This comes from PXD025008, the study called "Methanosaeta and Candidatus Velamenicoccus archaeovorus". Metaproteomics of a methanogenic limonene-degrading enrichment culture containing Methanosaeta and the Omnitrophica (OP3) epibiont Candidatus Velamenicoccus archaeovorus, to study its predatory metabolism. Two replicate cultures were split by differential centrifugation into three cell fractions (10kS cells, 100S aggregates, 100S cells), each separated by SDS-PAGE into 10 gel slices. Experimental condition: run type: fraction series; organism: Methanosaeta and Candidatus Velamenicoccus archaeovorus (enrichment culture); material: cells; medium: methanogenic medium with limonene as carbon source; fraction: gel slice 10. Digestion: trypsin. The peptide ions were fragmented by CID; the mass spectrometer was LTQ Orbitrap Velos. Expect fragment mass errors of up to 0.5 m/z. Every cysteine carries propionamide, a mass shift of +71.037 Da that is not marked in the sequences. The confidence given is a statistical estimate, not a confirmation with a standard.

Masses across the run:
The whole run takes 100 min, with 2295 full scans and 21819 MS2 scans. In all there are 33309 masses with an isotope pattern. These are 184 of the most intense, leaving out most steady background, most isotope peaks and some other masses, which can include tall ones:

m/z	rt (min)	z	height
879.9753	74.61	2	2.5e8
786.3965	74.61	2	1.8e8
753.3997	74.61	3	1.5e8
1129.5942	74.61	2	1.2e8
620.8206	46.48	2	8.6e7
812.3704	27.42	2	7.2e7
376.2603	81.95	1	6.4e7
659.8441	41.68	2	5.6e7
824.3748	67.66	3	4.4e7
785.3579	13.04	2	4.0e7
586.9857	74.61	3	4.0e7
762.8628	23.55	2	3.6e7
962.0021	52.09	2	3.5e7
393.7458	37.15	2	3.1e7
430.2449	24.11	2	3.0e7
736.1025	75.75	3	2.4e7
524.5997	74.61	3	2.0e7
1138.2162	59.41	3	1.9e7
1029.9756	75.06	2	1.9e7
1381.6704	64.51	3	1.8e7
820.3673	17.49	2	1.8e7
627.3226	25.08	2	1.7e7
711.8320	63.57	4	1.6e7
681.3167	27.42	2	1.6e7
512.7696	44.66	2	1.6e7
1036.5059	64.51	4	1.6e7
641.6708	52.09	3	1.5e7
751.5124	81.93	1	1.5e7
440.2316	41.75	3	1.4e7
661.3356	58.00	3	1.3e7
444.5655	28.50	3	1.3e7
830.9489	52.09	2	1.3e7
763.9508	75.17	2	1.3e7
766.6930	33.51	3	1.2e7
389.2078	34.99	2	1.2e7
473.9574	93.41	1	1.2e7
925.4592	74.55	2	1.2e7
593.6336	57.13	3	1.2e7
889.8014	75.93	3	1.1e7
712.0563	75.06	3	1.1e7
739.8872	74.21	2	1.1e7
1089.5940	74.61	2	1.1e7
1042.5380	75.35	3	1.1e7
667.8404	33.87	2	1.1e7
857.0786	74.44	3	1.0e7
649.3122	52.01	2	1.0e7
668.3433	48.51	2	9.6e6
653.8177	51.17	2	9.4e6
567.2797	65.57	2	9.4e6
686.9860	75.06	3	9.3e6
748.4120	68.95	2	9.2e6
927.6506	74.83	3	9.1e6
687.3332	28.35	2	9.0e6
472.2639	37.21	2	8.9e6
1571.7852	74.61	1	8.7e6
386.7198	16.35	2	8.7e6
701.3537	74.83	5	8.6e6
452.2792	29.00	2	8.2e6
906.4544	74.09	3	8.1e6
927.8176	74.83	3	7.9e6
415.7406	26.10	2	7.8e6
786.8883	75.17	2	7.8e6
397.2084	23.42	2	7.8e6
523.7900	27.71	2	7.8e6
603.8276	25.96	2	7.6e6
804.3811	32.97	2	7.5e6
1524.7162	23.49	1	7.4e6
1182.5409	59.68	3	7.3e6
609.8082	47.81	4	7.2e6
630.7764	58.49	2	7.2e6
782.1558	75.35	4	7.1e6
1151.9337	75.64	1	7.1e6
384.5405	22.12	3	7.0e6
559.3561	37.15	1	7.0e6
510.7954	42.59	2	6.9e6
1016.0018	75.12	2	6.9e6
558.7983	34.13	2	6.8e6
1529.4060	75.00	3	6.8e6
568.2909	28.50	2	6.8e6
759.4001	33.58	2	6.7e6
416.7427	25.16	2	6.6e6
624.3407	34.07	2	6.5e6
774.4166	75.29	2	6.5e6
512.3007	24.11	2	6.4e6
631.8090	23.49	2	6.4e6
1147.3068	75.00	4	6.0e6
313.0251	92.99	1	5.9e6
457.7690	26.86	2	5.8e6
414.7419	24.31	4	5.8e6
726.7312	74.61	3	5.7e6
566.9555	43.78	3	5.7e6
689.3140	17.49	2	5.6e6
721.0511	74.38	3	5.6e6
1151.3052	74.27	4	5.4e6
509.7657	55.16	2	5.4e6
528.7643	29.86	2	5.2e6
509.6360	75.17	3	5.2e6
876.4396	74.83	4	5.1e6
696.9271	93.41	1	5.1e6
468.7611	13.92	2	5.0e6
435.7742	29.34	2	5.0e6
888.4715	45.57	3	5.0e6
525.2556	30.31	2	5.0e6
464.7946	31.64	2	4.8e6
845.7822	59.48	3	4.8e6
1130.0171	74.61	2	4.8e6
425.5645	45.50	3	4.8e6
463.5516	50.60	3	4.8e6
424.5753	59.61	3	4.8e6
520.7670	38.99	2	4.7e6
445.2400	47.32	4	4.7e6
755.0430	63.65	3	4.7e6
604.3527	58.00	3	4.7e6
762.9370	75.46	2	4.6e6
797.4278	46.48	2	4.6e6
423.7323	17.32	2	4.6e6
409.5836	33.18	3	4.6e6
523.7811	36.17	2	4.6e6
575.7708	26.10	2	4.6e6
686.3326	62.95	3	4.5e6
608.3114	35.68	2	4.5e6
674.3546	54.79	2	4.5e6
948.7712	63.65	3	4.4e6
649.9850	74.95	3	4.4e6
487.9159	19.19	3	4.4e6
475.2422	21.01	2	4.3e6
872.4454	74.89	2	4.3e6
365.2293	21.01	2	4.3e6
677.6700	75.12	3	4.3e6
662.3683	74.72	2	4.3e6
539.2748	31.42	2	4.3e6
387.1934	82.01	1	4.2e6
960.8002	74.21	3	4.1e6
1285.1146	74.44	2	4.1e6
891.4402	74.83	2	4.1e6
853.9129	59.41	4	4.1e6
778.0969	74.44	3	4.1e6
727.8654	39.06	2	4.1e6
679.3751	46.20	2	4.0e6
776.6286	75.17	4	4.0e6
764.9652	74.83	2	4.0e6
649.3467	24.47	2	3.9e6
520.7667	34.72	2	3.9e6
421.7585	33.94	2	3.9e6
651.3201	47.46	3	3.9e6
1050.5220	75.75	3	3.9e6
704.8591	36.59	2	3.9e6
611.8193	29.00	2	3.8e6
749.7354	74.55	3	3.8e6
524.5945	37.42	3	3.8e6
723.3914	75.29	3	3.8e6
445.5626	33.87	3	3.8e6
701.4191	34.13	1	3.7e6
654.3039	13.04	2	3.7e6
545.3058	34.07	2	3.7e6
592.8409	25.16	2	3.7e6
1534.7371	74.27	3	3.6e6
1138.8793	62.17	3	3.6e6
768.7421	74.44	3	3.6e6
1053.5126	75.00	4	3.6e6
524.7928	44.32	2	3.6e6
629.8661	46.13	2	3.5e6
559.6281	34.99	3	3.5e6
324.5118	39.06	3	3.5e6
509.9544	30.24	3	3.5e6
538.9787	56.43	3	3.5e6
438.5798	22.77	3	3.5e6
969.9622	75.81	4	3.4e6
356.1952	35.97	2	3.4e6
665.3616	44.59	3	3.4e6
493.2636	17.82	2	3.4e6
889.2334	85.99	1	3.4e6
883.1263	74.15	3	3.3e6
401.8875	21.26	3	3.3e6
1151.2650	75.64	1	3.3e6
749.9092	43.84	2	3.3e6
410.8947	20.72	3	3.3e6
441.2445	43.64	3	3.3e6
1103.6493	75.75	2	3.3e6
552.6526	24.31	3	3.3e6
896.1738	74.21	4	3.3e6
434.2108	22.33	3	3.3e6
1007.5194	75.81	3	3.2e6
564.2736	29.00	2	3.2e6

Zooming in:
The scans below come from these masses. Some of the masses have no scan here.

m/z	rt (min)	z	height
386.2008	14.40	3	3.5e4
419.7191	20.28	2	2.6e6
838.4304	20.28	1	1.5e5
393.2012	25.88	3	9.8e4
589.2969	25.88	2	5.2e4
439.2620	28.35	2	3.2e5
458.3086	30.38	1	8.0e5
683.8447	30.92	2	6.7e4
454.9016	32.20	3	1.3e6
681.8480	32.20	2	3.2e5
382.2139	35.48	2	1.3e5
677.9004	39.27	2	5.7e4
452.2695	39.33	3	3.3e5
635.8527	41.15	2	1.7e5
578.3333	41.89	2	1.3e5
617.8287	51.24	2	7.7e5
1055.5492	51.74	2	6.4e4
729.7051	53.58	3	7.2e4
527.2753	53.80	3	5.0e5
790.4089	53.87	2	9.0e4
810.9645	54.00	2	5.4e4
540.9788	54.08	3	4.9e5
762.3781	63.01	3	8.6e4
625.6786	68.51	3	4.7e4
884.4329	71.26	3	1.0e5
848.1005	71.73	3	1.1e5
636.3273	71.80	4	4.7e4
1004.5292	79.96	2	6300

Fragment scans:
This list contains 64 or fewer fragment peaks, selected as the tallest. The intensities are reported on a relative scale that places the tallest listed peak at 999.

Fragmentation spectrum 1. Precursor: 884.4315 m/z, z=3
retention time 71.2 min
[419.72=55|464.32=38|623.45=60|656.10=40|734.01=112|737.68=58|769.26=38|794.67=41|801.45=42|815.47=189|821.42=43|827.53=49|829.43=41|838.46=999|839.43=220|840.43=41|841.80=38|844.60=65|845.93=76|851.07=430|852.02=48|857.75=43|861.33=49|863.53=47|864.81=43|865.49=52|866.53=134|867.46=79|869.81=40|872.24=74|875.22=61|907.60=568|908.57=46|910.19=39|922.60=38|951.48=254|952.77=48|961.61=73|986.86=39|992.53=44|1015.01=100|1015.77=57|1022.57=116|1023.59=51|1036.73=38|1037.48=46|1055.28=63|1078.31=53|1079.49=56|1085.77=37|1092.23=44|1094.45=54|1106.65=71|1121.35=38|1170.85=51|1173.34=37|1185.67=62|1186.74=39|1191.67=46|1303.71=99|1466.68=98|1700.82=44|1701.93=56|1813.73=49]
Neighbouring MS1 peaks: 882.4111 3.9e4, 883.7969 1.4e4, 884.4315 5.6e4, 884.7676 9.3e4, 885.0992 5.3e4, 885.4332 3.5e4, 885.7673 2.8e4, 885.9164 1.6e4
Fragment assignments: y4+ = 464.32 | y7+ = 838.46 | y7++ = 419.72 | y8+ = 951.48 | y9+ = 1022.57 | y10+ = 1185.67 | y15++ = 845.93 | y16++ = 910.19 | y18++ = 1015.01 | b5+ = 623.45 | b8+ = 961.61 | b12+ = 1303.71 | b13+ = 1466.68 | b13++ = 734.01 | b15+ = 1700.82 | b15++ = 851.07 | b16++ = 907.60 | b18++ = 1037.48 | y7-NH3+ = 821.42 | b7-H2O+ or b14++ = 815.47 | y7+ isotope = 839.43 | y9+ isotope = 1023.59 | y10+ isotope = 1186.74 | b15+ isotope = 1701.93
Candidates:
1. LYSMQPLQVDGAYYALPYNPYGK: probable

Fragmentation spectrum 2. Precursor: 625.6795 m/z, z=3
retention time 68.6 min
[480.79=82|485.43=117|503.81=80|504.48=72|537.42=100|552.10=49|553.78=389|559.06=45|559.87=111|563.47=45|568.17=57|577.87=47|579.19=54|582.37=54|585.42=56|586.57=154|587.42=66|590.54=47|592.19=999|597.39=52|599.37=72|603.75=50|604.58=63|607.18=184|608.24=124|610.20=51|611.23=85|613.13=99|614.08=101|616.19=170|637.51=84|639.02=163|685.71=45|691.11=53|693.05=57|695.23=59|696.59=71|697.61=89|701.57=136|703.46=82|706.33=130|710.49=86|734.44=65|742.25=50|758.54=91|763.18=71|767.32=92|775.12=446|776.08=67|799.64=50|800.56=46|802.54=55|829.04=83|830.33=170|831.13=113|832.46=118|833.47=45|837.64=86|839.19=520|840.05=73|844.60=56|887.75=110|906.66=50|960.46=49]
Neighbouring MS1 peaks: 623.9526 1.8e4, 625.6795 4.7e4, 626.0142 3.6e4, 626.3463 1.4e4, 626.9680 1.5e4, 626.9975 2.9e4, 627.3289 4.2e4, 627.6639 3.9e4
Fragment assignments: y7+ = 832.46 | y8+ = 960.46 | y8++ = 480.79 | y9++ = 537.42 | y11++ = 637.51 | y12++ = 701.57 | y13++ = 775.12 | y14++ = 839.19 | y14+++ = 559.87 | y15++ = 887.75 | y15+++ = 592.19 | b7+ = 802.54 | y6+ or b6+ = 703.46 | y7+ isotope = 833.47
Candidates:
1. TPQFQTVLKEVQESLK: secure

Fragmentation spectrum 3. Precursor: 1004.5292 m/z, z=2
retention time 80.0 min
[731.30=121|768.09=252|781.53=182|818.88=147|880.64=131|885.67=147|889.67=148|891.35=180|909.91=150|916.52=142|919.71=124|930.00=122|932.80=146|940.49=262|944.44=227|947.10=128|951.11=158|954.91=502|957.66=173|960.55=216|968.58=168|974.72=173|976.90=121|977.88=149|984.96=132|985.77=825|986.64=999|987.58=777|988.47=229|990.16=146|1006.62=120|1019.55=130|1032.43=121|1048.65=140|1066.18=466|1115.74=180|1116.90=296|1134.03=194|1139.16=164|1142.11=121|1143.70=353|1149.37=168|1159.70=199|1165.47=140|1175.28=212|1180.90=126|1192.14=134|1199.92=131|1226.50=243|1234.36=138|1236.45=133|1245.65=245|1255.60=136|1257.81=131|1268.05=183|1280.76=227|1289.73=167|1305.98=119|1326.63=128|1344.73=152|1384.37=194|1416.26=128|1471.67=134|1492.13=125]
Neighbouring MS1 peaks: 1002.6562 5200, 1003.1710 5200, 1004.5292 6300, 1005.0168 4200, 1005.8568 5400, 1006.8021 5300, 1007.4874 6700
Fragment assignments: nothing assigned
Candidates: unassigned

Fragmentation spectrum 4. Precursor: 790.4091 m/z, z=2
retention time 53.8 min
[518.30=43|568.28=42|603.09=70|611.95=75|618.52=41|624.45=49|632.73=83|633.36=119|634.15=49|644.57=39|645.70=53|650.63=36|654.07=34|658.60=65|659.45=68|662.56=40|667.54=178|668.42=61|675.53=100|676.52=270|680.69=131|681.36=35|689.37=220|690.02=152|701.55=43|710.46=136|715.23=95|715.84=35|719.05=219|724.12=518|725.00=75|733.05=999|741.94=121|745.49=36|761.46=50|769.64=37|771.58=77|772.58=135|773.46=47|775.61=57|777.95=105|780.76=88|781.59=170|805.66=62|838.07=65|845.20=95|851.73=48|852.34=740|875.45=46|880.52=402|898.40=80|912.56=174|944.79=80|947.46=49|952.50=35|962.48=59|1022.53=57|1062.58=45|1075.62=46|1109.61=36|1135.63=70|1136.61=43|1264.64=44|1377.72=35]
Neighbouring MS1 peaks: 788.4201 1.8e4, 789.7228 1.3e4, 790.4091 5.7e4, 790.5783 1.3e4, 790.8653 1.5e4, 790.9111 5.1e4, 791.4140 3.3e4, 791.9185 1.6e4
Fragment assignments: y8+ = 947.46 | y9+ = 1062.58 | y11++ = 667.54 | b4+ = 518.30 | b5+ = 633.36 | b6+ = 761.46 | b7+ = 875.45 | b8+ = 1022.53 | b9+ = 1135.63 | b10+ = 1264.64 | b11+ = 1377.72 | b11++ = 689.37 | b12++ = 733.05 | b12-H2O++ = 724.12 | precursor-H2O++ = 781.59 | b9+ isotope = 1136.61
Candidates:
1. VFRDDKNFLELSP: secure

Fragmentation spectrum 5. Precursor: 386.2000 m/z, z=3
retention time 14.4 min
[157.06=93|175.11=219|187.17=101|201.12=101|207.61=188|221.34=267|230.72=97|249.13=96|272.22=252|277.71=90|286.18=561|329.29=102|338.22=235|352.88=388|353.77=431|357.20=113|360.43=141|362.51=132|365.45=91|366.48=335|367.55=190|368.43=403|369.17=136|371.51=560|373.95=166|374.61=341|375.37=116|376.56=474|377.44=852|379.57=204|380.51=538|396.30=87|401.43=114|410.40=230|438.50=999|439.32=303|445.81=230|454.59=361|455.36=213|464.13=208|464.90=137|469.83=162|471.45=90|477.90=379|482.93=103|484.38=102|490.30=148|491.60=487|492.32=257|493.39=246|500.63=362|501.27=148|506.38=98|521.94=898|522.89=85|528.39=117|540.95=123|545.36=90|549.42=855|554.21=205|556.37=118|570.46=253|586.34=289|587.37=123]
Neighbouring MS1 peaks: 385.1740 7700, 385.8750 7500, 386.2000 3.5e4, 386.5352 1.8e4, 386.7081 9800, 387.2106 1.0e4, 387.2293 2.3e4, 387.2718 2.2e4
Fragment assignments: y1+ = 175.11 | y2+ = 338.22 | y4+ = 586.34 | y7++ = 500.63 | b4++ = 286.18 | b6++ = 410.40 | precursor-H2O+++ = 380.51 | y4+ isotope = 587.37
Candidates:
1. RREEFTYR: secure

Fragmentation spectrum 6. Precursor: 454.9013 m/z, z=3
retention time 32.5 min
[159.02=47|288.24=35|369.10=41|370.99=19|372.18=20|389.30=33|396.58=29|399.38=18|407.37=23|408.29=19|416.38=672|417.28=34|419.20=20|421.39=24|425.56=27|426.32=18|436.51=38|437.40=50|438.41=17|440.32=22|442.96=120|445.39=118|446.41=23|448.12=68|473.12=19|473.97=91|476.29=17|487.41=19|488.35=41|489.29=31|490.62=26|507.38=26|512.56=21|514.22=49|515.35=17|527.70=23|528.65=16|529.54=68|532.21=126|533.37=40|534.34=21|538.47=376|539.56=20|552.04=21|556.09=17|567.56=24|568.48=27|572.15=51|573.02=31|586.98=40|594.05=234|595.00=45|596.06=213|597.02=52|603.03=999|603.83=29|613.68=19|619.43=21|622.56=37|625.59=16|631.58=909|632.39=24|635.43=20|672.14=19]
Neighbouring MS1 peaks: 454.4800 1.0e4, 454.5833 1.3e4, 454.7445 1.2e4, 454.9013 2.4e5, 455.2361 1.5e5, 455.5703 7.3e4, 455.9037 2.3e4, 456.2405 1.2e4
Fragment assignments: y4+ = 507.38 | y5+ = 635.43 | y7++ = 416.38 | y8++ = 473.97 | y9++ = 538.47 | y10++ = 603.03 | y11++ = 631.58 | b2+ = 159.02 | b3+ = 288.24 | b5+ = 532.21 | y10-H2O++ = 594.05 | b5+ isotope = 533.37
Candidates:
1. TGEEDPVKVFNK: secure

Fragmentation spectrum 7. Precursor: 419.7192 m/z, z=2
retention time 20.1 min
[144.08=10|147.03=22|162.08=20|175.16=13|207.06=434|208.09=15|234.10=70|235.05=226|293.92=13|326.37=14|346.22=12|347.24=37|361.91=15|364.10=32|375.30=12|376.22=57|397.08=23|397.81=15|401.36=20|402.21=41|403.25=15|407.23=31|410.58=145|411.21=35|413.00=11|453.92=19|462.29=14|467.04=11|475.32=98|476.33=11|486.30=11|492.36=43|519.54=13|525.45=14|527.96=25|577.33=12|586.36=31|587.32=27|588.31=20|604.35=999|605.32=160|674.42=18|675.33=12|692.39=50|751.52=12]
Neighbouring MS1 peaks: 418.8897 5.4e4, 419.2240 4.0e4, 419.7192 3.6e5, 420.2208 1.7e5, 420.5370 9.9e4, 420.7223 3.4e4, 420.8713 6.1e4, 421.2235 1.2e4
Fragment assignments: y1+ = 147.03 | y2+ = 234.10 | y3+ = 347.24 | y4+ = 475.32 | y5+ = 604.35 | y6++ = 376.22 | b2+ = 235.05 | b3+ = 364.10 | b4+ = 492.36 | b6+ = 692.39 | y5-H2O+ = 586.36 | a2+ = 207.06 | precursor-H2O++ = 410.58 | y4+ isotope = 476.33
Candidates:
1. SFEQISK: secure

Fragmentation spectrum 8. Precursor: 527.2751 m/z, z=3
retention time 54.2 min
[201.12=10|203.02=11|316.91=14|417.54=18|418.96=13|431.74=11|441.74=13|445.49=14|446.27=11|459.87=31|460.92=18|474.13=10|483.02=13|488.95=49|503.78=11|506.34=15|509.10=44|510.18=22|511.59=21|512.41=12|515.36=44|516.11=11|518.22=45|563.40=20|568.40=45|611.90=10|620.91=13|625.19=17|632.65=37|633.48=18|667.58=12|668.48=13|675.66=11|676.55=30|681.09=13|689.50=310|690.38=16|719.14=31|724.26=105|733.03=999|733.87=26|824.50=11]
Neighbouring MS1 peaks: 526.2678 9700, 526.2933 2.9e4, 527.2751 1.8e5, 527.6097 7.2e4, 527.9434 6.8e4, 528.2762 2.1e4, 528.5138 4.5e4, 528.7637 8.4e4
Same neutral mass as scan 4, in a different charge state and at about the same time. Shared peaks include scan 4's b4+, b11++ and b12++.
Fragment assignments: b4+ = 518.22 | b9++ = 568.40 | b11++ = 689.50 | b12++ = 733.03 | b12-H2O++ = 724.26
Candidates:
1. VFRDDKNFLELSP: secure

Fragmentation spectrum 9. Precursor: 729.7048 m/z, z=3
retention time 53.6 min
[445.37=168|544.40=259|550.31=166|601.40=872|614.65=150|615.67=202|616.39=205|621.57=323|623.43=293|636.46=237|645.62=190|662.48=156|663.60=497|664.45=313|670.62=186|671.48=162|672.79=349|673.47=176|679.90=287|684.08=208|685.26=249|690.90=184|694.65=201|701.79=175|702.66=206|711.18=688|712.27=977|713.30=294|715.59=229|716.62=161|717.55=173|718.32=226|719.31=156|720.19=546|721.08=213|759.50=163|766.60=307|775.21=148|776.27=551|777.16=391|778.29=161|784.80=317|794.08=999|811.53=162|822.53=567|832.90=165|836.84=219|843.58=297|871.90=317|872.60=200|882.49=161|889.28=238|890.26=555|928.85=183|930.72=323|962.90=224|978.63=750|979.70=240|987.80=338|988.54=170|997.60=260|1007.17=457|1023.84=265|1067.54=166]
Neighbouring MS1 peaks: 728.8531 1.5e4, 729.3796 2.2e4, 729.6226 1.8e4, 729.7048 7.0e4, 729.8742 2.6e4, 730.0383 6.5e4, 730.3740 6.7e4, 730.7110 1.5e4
Fragment assignments: y4+ = 445.37 | y5+ = 544.40 | y6+ = 601.40 | y8+ = 843.58 | y12++ = 636.46 | y18++ = 987.80 | b11++ = 616.39 | b12++ = 672.79 | b14++ = 794.08 | b15++ = 822.53 | b16++ = 871.90 | b18++ = 978.63 | b19++ = 1007.17
Candidates:
1. VNSYSEVHDSILLEGVNVGR: secure

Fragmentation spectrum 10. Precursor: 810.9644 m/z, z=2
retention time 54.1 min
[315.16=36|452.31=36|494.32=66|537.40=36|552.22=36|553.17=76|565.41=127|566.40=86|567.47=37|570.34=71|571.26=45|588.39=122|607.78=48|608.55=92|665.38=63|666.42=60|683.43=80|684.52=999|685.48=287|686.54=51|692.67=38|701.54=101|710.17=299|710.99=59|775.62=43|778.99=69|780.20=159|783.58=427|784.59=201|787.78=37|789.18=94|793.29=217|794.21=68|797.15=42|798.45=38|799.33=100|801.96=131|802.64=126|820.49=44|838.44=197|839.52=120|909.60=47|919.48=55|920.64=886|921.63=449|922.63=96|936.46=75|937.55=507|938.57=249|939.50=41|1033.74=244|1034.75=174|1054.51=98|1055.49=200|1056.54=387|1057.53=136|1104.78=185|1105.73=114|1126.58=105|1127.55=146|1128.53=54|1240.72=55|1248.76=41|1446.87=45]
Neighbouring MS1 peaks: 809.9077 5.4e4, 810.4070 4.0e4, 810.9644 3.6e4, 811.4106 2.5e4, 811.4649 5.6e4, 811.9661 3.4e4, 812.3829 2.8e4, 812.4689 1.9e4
Fragment assignments: y6+ = 684.52 | y7+ = 783.58 | y8+ = 920.64 | y9+ = 1033.74 | y10+ = 1104.78 | y10++ = 553.17 | y12++ = 710.17 | b5+ = 588.39 | b6+ = 701.54 | b7+ = 838.44 | b8+ = 937.55 | b11+ = 1248.76 | b13+ = 1446.87 | b5-H2O+ = 570.34 | b6-H2O+ = 683.43 | b7-H2O+ = 820.49 | b8-H2O+ = 919.48 | a8+ = 909.60 | precursor-H2O++ = 801.96 | y6+ isotope = 685.48 | y7+ isotope = 784.59 | b7+ isotope = 839.52 | y8+ isotope = 921.63 | b8+ isotope = 938.57 | y9+ isotope = 1034.75 | y10+ isotope = 1105.73
Candidates:
1. TTWQAIHVPTIVVR: secure

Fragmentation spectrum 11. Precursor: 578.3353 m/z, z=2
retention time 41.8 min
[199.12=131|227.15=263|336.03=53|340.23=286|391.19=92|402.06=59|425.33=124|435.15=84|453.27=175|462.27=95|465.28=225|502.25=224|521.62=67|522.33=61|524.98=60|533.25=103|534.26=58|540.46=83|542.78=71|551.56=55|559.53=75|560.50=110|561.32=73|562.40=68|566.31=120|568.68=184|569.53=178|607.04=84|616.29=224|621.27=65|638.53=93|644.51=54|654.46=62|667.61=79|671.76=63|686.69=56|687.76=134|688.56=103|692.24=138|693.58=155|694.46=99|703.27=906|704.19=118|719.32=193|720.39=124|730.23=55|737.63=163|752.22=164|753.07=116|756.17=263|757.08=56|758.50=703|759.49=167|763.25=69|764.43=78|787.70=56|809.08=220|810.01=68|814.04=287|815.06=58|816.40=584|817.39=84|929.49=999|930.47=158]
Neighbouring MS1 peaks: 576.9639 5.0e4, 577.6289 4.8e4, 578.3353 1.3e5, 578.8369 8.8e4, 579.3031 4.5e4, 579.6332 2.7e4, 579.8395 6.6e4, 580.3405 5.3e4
Fragment assignments: y4+ = 502.25 | y5+ = 616.29 | y6+ = 703.27 | y7+ = 816.40 | y8+ = 929.49 | y8++ = 465.28 | b2+ = 227.15 | b3+ = 340.23 | b4+ = 453.27 | b5+ = 540.46 | b6+ = 654.46 | b5-H2O+ = 522.33 | a2+ = 199.12 | a4+ = 425.33 | y6+ isotope = 704.19 | y7+ isotope = 817.39 | y8+ isotope = 930.47
Candidates:
1. ILLISNPEEK: secure

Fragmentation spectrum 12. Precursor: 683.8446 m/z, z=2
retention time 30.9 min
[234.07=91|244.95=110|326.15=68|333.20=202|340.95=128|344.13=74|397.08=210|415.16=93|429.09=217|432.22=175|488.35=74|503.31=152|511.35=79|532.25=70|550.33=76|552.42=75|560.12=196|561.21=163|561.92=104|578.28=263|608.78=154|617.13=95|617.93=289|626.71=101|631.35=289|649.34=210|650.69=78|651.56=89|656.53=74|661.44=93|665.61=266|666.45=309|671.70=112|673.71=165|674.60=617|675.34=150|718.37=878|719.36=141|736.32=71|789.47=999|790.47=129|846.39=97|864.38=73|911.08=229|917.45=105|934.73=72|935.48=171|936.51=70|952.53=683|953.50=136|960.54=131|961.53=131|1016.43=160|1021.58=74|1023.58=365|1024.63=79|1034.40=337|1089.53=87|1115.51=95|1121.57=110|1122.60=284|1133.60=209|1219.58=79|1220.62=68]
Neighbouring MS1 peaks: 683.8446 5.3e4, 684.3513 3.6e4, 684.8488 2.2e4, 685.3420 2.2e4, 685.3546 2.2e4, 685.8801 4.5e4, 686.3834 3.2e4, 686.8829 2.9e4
Fragment assignments: y2+ = 234.07 | y3+ = 333.20 | y4+ = 432.22 | y5+ = 503.31 | y7+ = 718.37 | y8+ = 789.47 | y9+ = 952.53 | y10+ = 1023.58 | y11+ = 1122.60 | y11++ = 561.92 | b2+ = 244.95 | b3+ = 344.13 | b4+ = 415.16 | b5+ = 578.28 | b6+ = 649.34 | b7+ = 736.32 | b8+ = 864.38 | b9+ = 935.48 | b10+ = 1034.40 | b11+ = 1133.60 | y12-H2O+ = 1219.58 | b3-H2O+ = 326.15 | b8-H2O+ = 846.39 | b9-H2O+ = 917.45 | b10-H2O+ = 1016.43 | b11-H2O+ = 1115.51 | a5+ = 550.33 | y6+ or b6-H2O+ = 631.35 | precursor-H2O++ = 674.60 | y7+ isotope = 719.36 | y8+ isotope = 790.47 | b9+ isotope = 936.51 | y9+ isotope = 953.50 | y10+ isotope = 1024.63
Candidates:
1. EDVAYASQAVVSK: secure

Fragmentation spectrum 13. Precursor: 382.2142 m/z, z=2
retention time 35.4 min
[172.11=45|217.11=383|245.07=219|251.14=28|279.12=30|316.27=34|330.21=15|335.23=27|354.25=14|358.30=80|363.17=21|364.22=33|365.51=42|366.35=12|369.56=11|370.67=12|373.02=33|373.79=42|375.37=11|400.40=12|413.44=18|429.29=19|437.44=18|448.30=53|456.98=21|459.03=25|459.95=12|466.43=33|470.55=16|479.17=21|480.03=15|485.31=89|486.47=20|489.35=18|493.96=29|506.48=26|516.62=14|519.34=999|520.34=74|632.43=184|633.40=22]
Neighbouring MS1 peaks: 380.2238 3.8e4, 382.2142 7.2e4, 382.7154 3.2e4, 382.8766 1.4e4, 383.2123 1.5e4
Fragment assignments: y3+ = 335.23 | y4+ = 448.30 | y5+ = 519.34 | y6+ = 632.43 | b2+ = 245.07 | b3+ = 316.27 | a2+ = 217.11 | y5+ isotope = 520.34 | y6+ isotope = 633.40
Candidates:
1. MIALMGK: probable

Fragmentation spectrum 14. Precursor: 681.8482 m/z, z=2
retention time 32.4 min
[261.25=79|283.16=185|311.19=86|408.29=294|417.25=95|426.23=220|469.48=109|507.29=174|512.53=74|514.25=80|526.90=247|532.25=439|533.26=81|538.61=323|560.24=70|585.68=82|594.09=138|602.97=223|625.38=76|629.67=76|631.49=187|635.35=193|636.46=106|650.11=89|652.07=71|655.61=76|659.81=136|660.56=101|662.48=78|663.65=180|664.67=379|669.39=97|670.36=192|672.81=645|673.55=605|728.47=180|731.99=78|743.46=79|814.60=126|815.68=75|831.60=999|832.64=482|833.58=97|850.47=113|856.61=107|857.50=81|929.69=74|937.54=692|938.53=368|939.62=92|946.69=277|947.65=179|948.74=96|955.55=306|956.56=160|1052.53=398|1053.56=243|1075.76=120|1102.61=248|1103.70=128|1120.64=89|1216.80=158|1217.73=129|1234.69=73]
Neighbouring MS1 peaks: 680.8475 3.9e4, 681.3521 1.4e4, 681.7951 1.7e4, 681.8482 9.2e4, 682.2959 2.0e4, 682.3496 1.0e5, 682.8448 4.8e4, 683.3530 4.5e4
The same neutral mass as scan 6, in a different charge state and at about the same time. Shared peaks include that scan's b5+, y4+, y5+, y9++, y10++ and y11++.
Fragment assignments: y2+ = 261.25 | y3+ = 408.29 | y4+ = 507.29 | y5+ = 635.35 | y7+ = 831.60 | y8+ = 946.69 | y9+ = 1075.76 | y9++ = 538.61 | y10++ = 602.97 | y11++ = 631.49 | b4+ = 417.25 | b5+ = 532.25 | b7+ = 728.47 | b8+ = 856.61 | b9+ = 955.55 | b10+ = 1102.61 | y8-NH3+ = 929.69 | b5-H2O+ = 514.25 | b9-H2O+ = 937.54 | precursor-H2O++ = 672.81 | b5+ isotope = 533.26 | y5+ isotope = 636.46 | y7+ isotope = 832.64 | b9-H2O+ isotope = 938.53 | y8+ isotope = 947.65 | b9+ isotope = 956.56 | b10+ isotope = 1103.70
Candidates:
1. TGEEDPVKVFNK: secure

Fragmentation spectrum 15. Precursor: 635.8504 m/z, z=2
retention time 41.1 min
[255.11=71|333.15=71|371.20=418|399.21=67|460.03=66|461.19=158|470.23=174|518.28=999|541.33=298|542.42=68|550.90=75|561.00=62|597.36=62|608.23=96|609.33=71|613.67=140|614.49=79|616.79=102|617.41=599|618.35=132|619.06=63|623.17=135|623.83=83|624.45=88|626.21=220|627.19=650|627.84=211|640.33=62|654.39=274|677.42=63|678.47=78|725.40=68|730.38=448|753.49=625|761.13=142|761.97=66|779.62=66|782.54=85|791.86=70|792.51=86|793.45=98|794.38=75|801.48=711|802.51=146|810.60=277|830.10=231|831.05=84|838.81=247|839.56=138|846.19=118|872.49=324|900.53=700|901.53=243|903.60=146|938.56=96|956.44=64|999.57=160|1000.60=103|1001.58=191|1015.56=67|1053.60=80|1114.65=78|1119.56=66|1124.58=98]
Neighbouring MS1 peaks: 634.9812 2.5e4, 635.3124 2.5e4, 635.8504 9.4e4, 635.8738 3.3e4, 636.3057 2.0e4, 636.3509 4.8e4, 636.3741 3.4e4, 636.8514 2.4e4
Fragment assignments: y3+ = 333.15 | y4+ = 461.19 | y5+ = 518.28 | y6+ = 617.41 | y7+ = 730.38 | y8+ = 801.48 | y9+ = 872.49 | y10+ = 1001.58 | y11++ = 550.90 | b4+ = 399.21 | b5+ = 470.23 | b6+ = 541.33 | b7+ = 654.39 | b8+ = 753.49 | b9+ = 810.60 | b10+ = 938.56 | b11+ = 1053.60 | b12+ = 1124.58 | b9-H2O+ = 792.51 | a4+ = 371.20 | a8+ = 725.40 | a9+ = 782.54 | precursor-H2O++ = 627.19 | b6+ isotope = 542.42 | y6+ isotope = 618.35 | y8+ isotope = 802.51
Candidates:
1. LGVEAALVGQDAK: secure

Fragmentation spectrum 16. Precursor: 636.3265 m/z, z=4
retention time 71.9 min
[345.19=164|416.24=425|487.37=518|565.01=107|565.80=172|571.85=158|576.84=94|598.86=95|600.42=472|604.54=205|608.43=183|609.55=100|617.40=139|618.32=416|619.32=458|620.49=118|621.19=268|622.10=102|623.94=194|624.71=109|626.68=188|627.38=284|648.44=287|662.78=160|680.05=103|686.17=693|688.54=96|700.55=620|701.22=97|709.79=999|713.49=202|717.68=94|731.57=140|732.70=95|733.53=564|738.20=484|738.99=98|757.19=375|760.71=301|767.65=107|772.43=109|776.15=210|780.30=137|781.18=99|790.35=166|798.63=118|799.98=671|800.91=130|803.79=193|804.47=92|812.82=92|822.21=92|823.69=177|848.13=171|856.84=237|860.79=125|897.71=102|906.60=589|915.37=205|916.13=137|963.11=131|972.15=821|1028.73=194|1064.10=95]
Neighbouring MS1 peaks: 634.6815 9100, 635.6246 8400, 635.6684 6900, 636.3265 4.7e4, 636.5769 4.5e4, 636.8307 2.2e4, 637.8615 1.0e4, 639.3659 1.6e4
Fragment assignments: y3+ = 345.19 | y4+ = 416.24 | y5+ = 487.37 | y6+ = 600.42 | y7+ = 713.49 | b16++ = 915.37 | b17++ = 972.15 | b18++ = 1028.73 | b19++ = 1064.10 | b16-H2O++ = 906.60
Candidates:
1. SEMGYTDQKPLEYTSVILAAAVR: probable

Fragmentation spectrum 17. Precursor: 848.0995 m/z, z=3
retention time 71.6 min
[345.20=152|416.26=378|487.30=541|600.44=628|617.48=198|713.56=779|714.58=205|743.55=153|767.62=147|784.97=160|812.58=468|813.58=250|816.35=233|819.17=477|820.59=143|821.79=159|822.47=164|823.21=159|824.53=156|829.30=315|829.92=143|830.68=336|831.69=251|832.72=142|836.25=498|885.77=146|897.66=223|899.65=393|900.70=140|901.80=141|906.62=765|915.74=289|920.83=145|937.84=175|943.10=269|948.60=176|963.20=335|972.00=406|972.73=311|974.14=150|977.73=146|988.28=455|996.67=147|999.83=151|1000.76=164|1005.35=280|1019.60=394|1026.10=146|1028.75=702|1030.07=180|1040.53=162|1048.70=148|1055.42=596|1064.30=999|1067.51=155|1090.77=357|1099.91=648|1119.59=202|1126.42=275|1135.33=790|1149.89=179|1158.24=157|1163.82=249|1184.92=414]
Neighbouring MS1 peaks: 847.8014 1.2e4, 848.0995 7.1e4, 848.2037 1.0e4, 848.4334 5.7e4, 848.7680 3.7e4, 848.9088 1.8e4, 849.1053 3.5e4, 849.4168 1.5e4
Same neutral mass as scan 16, at another charge and at about the same time. The peaks in common include scan 16's b17++, b18++, b19++, y3+, y4+, y5+, y6+ and y7+.
Fragment assignments: y3+ = 345.20 | y4+ = 416.26 | y5+ = 487.30 | y6+ = 600.44 | y7+ = 713.56 | y8+ = 812.58 | y9+ = 899.65 | y10+ = 1000.76 | y15++ = 816.35 | y17++ = 937.84 | y18++ = 988.28 | y22+++ = 819.17 | b9+ = 1040.53 | b14++ = 822.47 | b16++ = 915.74 | b17++ = 972.00 | b18++ = 1028.75 | b19++ = 1064.30 | b20++ = 1099.91 | b21++ = 1135.33 | b22++ = 1184.92 | b10-H2O+ = 1119.59 | b16-H2O++ = 906.62 | b20-H2O++ = 1090.77 | y21++ or y11+ = 1163.82 | y7+ isotope = 714.58 | y8+ isotope = 813.58 | y9+ isotope = 900.70
Candidates:
1. SEMGYTDQKPLEYTSVILAAAVR: secure

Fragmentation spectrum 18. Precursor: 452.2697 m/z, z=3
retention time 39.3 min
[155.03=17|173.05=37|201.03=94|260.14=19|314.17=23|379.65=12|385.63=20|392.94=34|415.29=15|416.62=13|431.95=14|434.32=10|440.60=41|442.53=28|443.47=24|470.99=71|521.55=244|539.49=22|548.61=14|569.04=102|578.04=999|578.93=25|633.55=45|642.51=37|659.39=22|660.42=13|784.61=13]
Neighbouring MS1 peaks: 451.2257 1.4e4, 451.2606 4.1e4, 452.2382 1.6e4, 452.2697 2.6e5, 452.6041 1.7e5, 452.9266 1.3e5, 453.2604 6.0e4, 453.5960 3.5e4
Fragment assignments: y7++ = 392.94 | y8++ = 442.53 | y9++ = 470.99 | y10++ = 521.55 | y11++ = 578.04 | y11+++ = 385.63 | y12++ = 642.51 | b2+ = 201.03 | b3+ = 314.17 | y11-H2O++ = 569.04 | y12-H2O++ = 633.55 | b11-H2O++ = 539.49 | a2+ = 173.05
Candidates:
1. AELTGVPGKIELK: secure

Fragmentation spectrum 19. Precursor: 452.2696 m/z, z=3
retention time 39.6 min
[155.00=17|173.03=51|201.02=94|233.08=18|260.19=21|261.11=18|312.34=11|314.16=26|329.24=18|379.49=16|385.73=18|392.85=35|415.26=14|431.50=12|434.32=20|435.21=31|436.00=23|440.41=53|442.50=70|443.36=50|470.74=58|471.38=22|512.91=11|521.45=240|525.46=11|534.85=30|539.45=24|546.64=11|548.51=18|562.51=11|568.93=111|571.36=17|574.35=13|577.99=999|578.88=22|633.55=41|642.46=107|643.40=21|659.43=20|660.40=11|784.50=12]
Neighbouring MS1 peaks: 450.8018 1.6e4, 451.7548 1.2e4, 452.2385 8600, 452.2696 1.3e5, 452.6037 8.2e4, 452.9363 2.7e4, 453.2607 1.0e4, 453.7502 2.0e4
Same precursor as scan 18 and at about the same time. The peaks in common include scan 18's b2+, b3+, y7++, y8++, y9++, y10++, y11++ and y12++.
Fragment assignments: y2+ = 260.19 | y7++ = 392.85 | y8++ = 442.50 | y9++ = 470.74 | y10++ = 521.45 | y11++ = 577.99 | y12++ = 642.46 | b2+ = 201.02 | b3+ = 314.16 | y11-H2O++ = 568.93 | y12-H2O++ = 633.55 | b11-H2O++ = 539.45 | a2+ = 173.03
Candidates:
1. AELTGVPGKIELK: secure

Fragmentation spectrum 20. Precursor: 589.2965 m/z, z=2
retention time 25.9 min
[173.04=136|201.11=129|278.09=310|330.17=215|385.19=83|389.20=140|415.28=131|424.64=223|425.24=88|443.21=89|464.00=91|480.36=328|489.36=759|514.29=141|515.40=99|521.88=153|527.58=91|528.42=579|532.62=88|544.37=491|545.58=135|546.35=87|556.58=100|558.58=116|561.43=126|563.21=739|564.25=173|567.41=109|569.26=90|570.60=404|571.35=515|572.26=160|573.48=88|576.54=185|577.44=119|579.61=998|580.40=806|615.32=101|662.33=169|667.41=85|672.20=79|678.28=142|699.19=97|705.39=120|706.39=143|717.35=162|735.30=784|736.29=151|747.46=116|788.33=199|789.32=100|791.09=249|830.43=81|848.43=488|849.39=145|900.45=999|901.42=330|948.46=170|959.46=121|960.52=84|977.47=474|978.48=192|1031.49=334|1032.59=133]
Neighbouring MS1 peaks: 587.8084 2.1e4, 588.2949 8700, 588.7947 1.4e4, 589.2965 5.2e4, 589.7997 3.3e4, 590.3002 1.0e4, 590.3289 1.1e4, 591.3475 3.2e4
Fragment assignments: y2+ = 278.09 | y4+ = 563.21 | y5+ = 678.28 | y6+ = 735.30 | y7+ = 848.43 | y8+ = 977.47 | y8++ = 489.36 | b2+ = 201.11 | b3+ = 330.17 | b4+ = 443.21 | b6+ = 615.32 | b8+ = 900.45 | b9+ = 1031.49 | y3-H2O+ = 389.20 | y6-H2O+ = 717.35 | y7-H2O+ = 830.43 | y8-H2O+ = 959.46 | b4-H2O+ = 425.24 | a2+ = 173.04 | a4+ = 415.28 | y4+ isotope = 564.25 | y6+ isotope = 736.29 | y7+ isotope = 849.39 | b8+ isotope = 901.42 | y8-H2O+ isotope = 960.52 | y8+ isotope = 978.48 | b9+ isotope = 1032.59
Candidates:
1. SIELGDREMK: secure

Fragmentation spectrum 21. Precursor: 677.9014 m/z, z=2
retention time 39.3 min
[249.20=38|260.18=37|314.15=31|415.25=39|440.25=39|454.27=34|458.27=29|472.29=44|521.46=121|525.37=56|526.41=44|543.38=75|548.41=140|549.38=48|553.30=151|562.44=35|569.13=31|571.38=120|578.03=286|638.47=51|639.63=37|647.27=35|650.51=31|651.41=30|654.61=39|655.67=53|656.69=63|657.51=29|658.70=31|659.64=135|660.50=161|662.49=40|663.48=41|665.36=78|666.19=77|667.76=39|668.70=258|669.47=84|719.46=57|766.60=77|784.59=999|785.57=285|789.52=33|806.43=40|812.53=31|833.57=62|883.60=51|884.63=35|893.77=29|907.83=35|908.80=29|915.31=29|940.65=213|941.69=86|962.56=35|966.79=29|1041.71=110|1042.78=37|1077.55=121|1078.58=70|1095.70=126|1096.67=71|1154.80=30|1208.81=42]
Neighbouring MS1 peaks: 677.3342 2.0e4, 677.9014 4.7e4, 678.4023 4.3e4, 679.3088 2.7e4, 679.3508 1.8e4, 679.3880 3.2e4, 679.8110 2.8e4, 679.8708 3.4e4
Same neutral mass as scan 18, in a different charge state and at about the same time. Shared peaks include that scan's b3+, y10++ and y11++.
Fragment assignments: y2+ = 260.18 | y7+ = 784.59 | y8+ = 883.60 | y9+ = 940.65 | y10+ = 1041.71 | y10++ = 521.46 | y11+ = 1154.80 | y11++ = 578.03 | b3+ = 314.15 | b4+ = 415.25 | b5+ = 472.29 | b6+ = 571.38 | b11+ = 1095.70 | b11++ = 548.41 | b12+ = 1208.81 | y7-H2O+ = 766.60 | b5-H2O+ = 454.27 | b6-H2O+ = 553.30 | b7-H2O+ = 650.51 | b11-H2O+ = 1077.55 | a6+ = 543.38 | y7+ isotope = 785.57 | y8+ isotope = 884.63 | y9+ isotope = 941.69 | y10+ isotope = 1042.78 | b11+ isotope = 1096.67
Candidates:
1. AELTGVPGKIELK: secure

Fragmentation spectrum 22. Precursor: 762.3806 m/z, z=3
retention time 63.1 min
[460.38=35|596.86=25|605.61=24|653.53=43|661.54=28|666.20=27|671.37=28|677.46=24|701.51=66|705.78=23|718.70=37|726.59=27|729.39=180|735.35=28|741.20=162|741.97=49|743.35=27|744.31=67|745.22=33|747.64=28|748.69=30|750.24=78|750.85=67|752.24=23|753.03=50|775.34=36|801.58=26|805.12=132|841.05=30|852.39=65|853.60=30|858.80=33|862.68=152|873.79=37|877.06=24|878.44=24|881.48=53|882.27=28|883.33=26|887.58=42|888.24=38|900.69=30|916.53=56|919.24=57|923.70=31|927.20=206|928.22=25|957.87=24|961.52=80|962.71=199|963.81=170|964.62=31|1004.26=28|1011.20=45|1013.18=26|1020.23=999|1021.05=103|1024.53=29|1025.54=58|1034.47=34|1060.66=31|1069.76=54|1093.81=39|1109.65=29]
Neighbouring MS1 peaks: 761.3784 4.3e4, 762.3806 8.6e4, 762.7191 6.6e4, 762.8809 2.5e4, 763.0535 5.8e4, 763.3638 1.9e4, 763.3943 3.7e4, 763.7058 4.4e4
Fragment assignments: nothing assigned
Candidates: unidentified

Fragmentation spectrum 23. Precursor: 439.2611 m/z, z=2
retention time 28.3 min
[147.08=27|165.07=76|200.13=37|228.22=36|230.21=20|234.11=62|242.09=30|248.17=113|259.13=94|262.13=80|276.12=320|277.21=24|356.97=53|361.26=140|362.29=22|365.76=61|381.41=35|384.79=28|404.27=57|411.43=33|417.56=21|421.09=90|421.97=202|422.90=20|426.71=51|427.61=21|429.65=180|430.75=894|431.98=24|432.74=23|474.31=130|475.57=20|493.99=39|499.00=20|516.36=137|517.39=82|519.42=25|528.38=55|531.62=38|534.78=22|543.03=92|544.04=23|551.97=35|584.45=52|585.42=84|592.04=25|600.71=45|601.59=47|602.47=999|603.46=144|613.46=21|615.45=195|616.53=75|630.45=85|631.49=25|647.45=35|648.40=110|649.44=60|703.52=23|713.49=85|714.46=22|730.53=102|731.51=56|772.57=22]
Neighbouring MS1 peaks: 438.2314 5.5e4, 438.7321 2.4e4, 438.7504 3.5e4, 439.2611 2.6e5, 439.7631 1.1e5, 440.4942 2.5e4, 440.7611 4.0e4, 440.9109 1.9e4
Fragment assignments: y1+ = 147.08 | y3+ = 361.26 | y4+ = 474.31 | y5+ = 602.47 | y6+ = 730.53 | b2+ = 276.12 | b3+ = 404.27 | b5+ = 630.45 | y2-H2O+ = 230.21 | y5-H2O+ = 584.45 | y5-NH3+ = 585.42 | b2-NH3+ = 259.13 | b5-NH3+ = 613.46 | y2+ or a2+ = 248.17 | b6-H2O+ or y6-NH3+ = 713.49 | precursor-H2O++ = 430.75 | y3+ isotope = 362.29 | y5+ isotope = 603.46 | b5+ isotope = 631.49
Candidates:
1. FQQLLTK: secure

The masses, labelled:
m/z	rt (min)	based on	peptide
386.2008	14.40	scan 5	RREEFTYR
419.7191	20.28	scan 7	SFEQISK
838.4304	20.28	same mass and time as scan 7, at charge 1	SFEQISK
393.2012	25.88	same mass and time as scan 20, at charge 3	SIELGDREMK
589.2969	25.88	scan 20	SIELGDREMK
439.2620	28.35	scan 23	FQQLLTK
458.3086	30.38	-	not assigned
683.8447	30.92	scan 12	EDVAYASQAVVSK
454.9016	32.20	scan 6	TGEEDPVKVFNK
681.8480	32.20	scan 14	TGEEDPVKVFNK
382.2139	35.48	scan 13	MIALMGK
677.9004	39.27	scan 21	AELTGVPGKIELK
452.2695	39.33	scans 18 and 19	AELTGVPGKIELK
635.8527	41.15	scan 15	LGVEAALVGQDAK
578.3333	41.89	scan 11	ILLISNPEEK
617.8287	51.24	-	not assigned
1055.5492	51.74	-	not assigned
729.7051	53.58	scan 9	VNSYSEVHDSILLEGVNVGR
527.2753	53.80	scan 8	VFRDDKNFLELSP
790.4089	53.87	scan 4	VFRDDKNFLELSP
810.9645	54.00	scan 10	TTWQAIHVPTIVVR
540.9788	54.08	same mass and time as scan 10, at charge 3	TTWQAIHVPTIVVR
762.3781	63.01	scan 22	not assigned
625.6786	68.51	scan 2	TPQFQTVLKEVQESLK
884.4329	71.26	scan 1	LYSMQPLQVDGAYYALPYNPYGK
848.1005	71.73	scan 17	SEMGYTDQKPLEYTSVILAAAVR
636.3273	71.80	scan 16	SEMGYTDQKPLEYTSVILAAAVR
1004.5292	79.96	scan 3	not assigned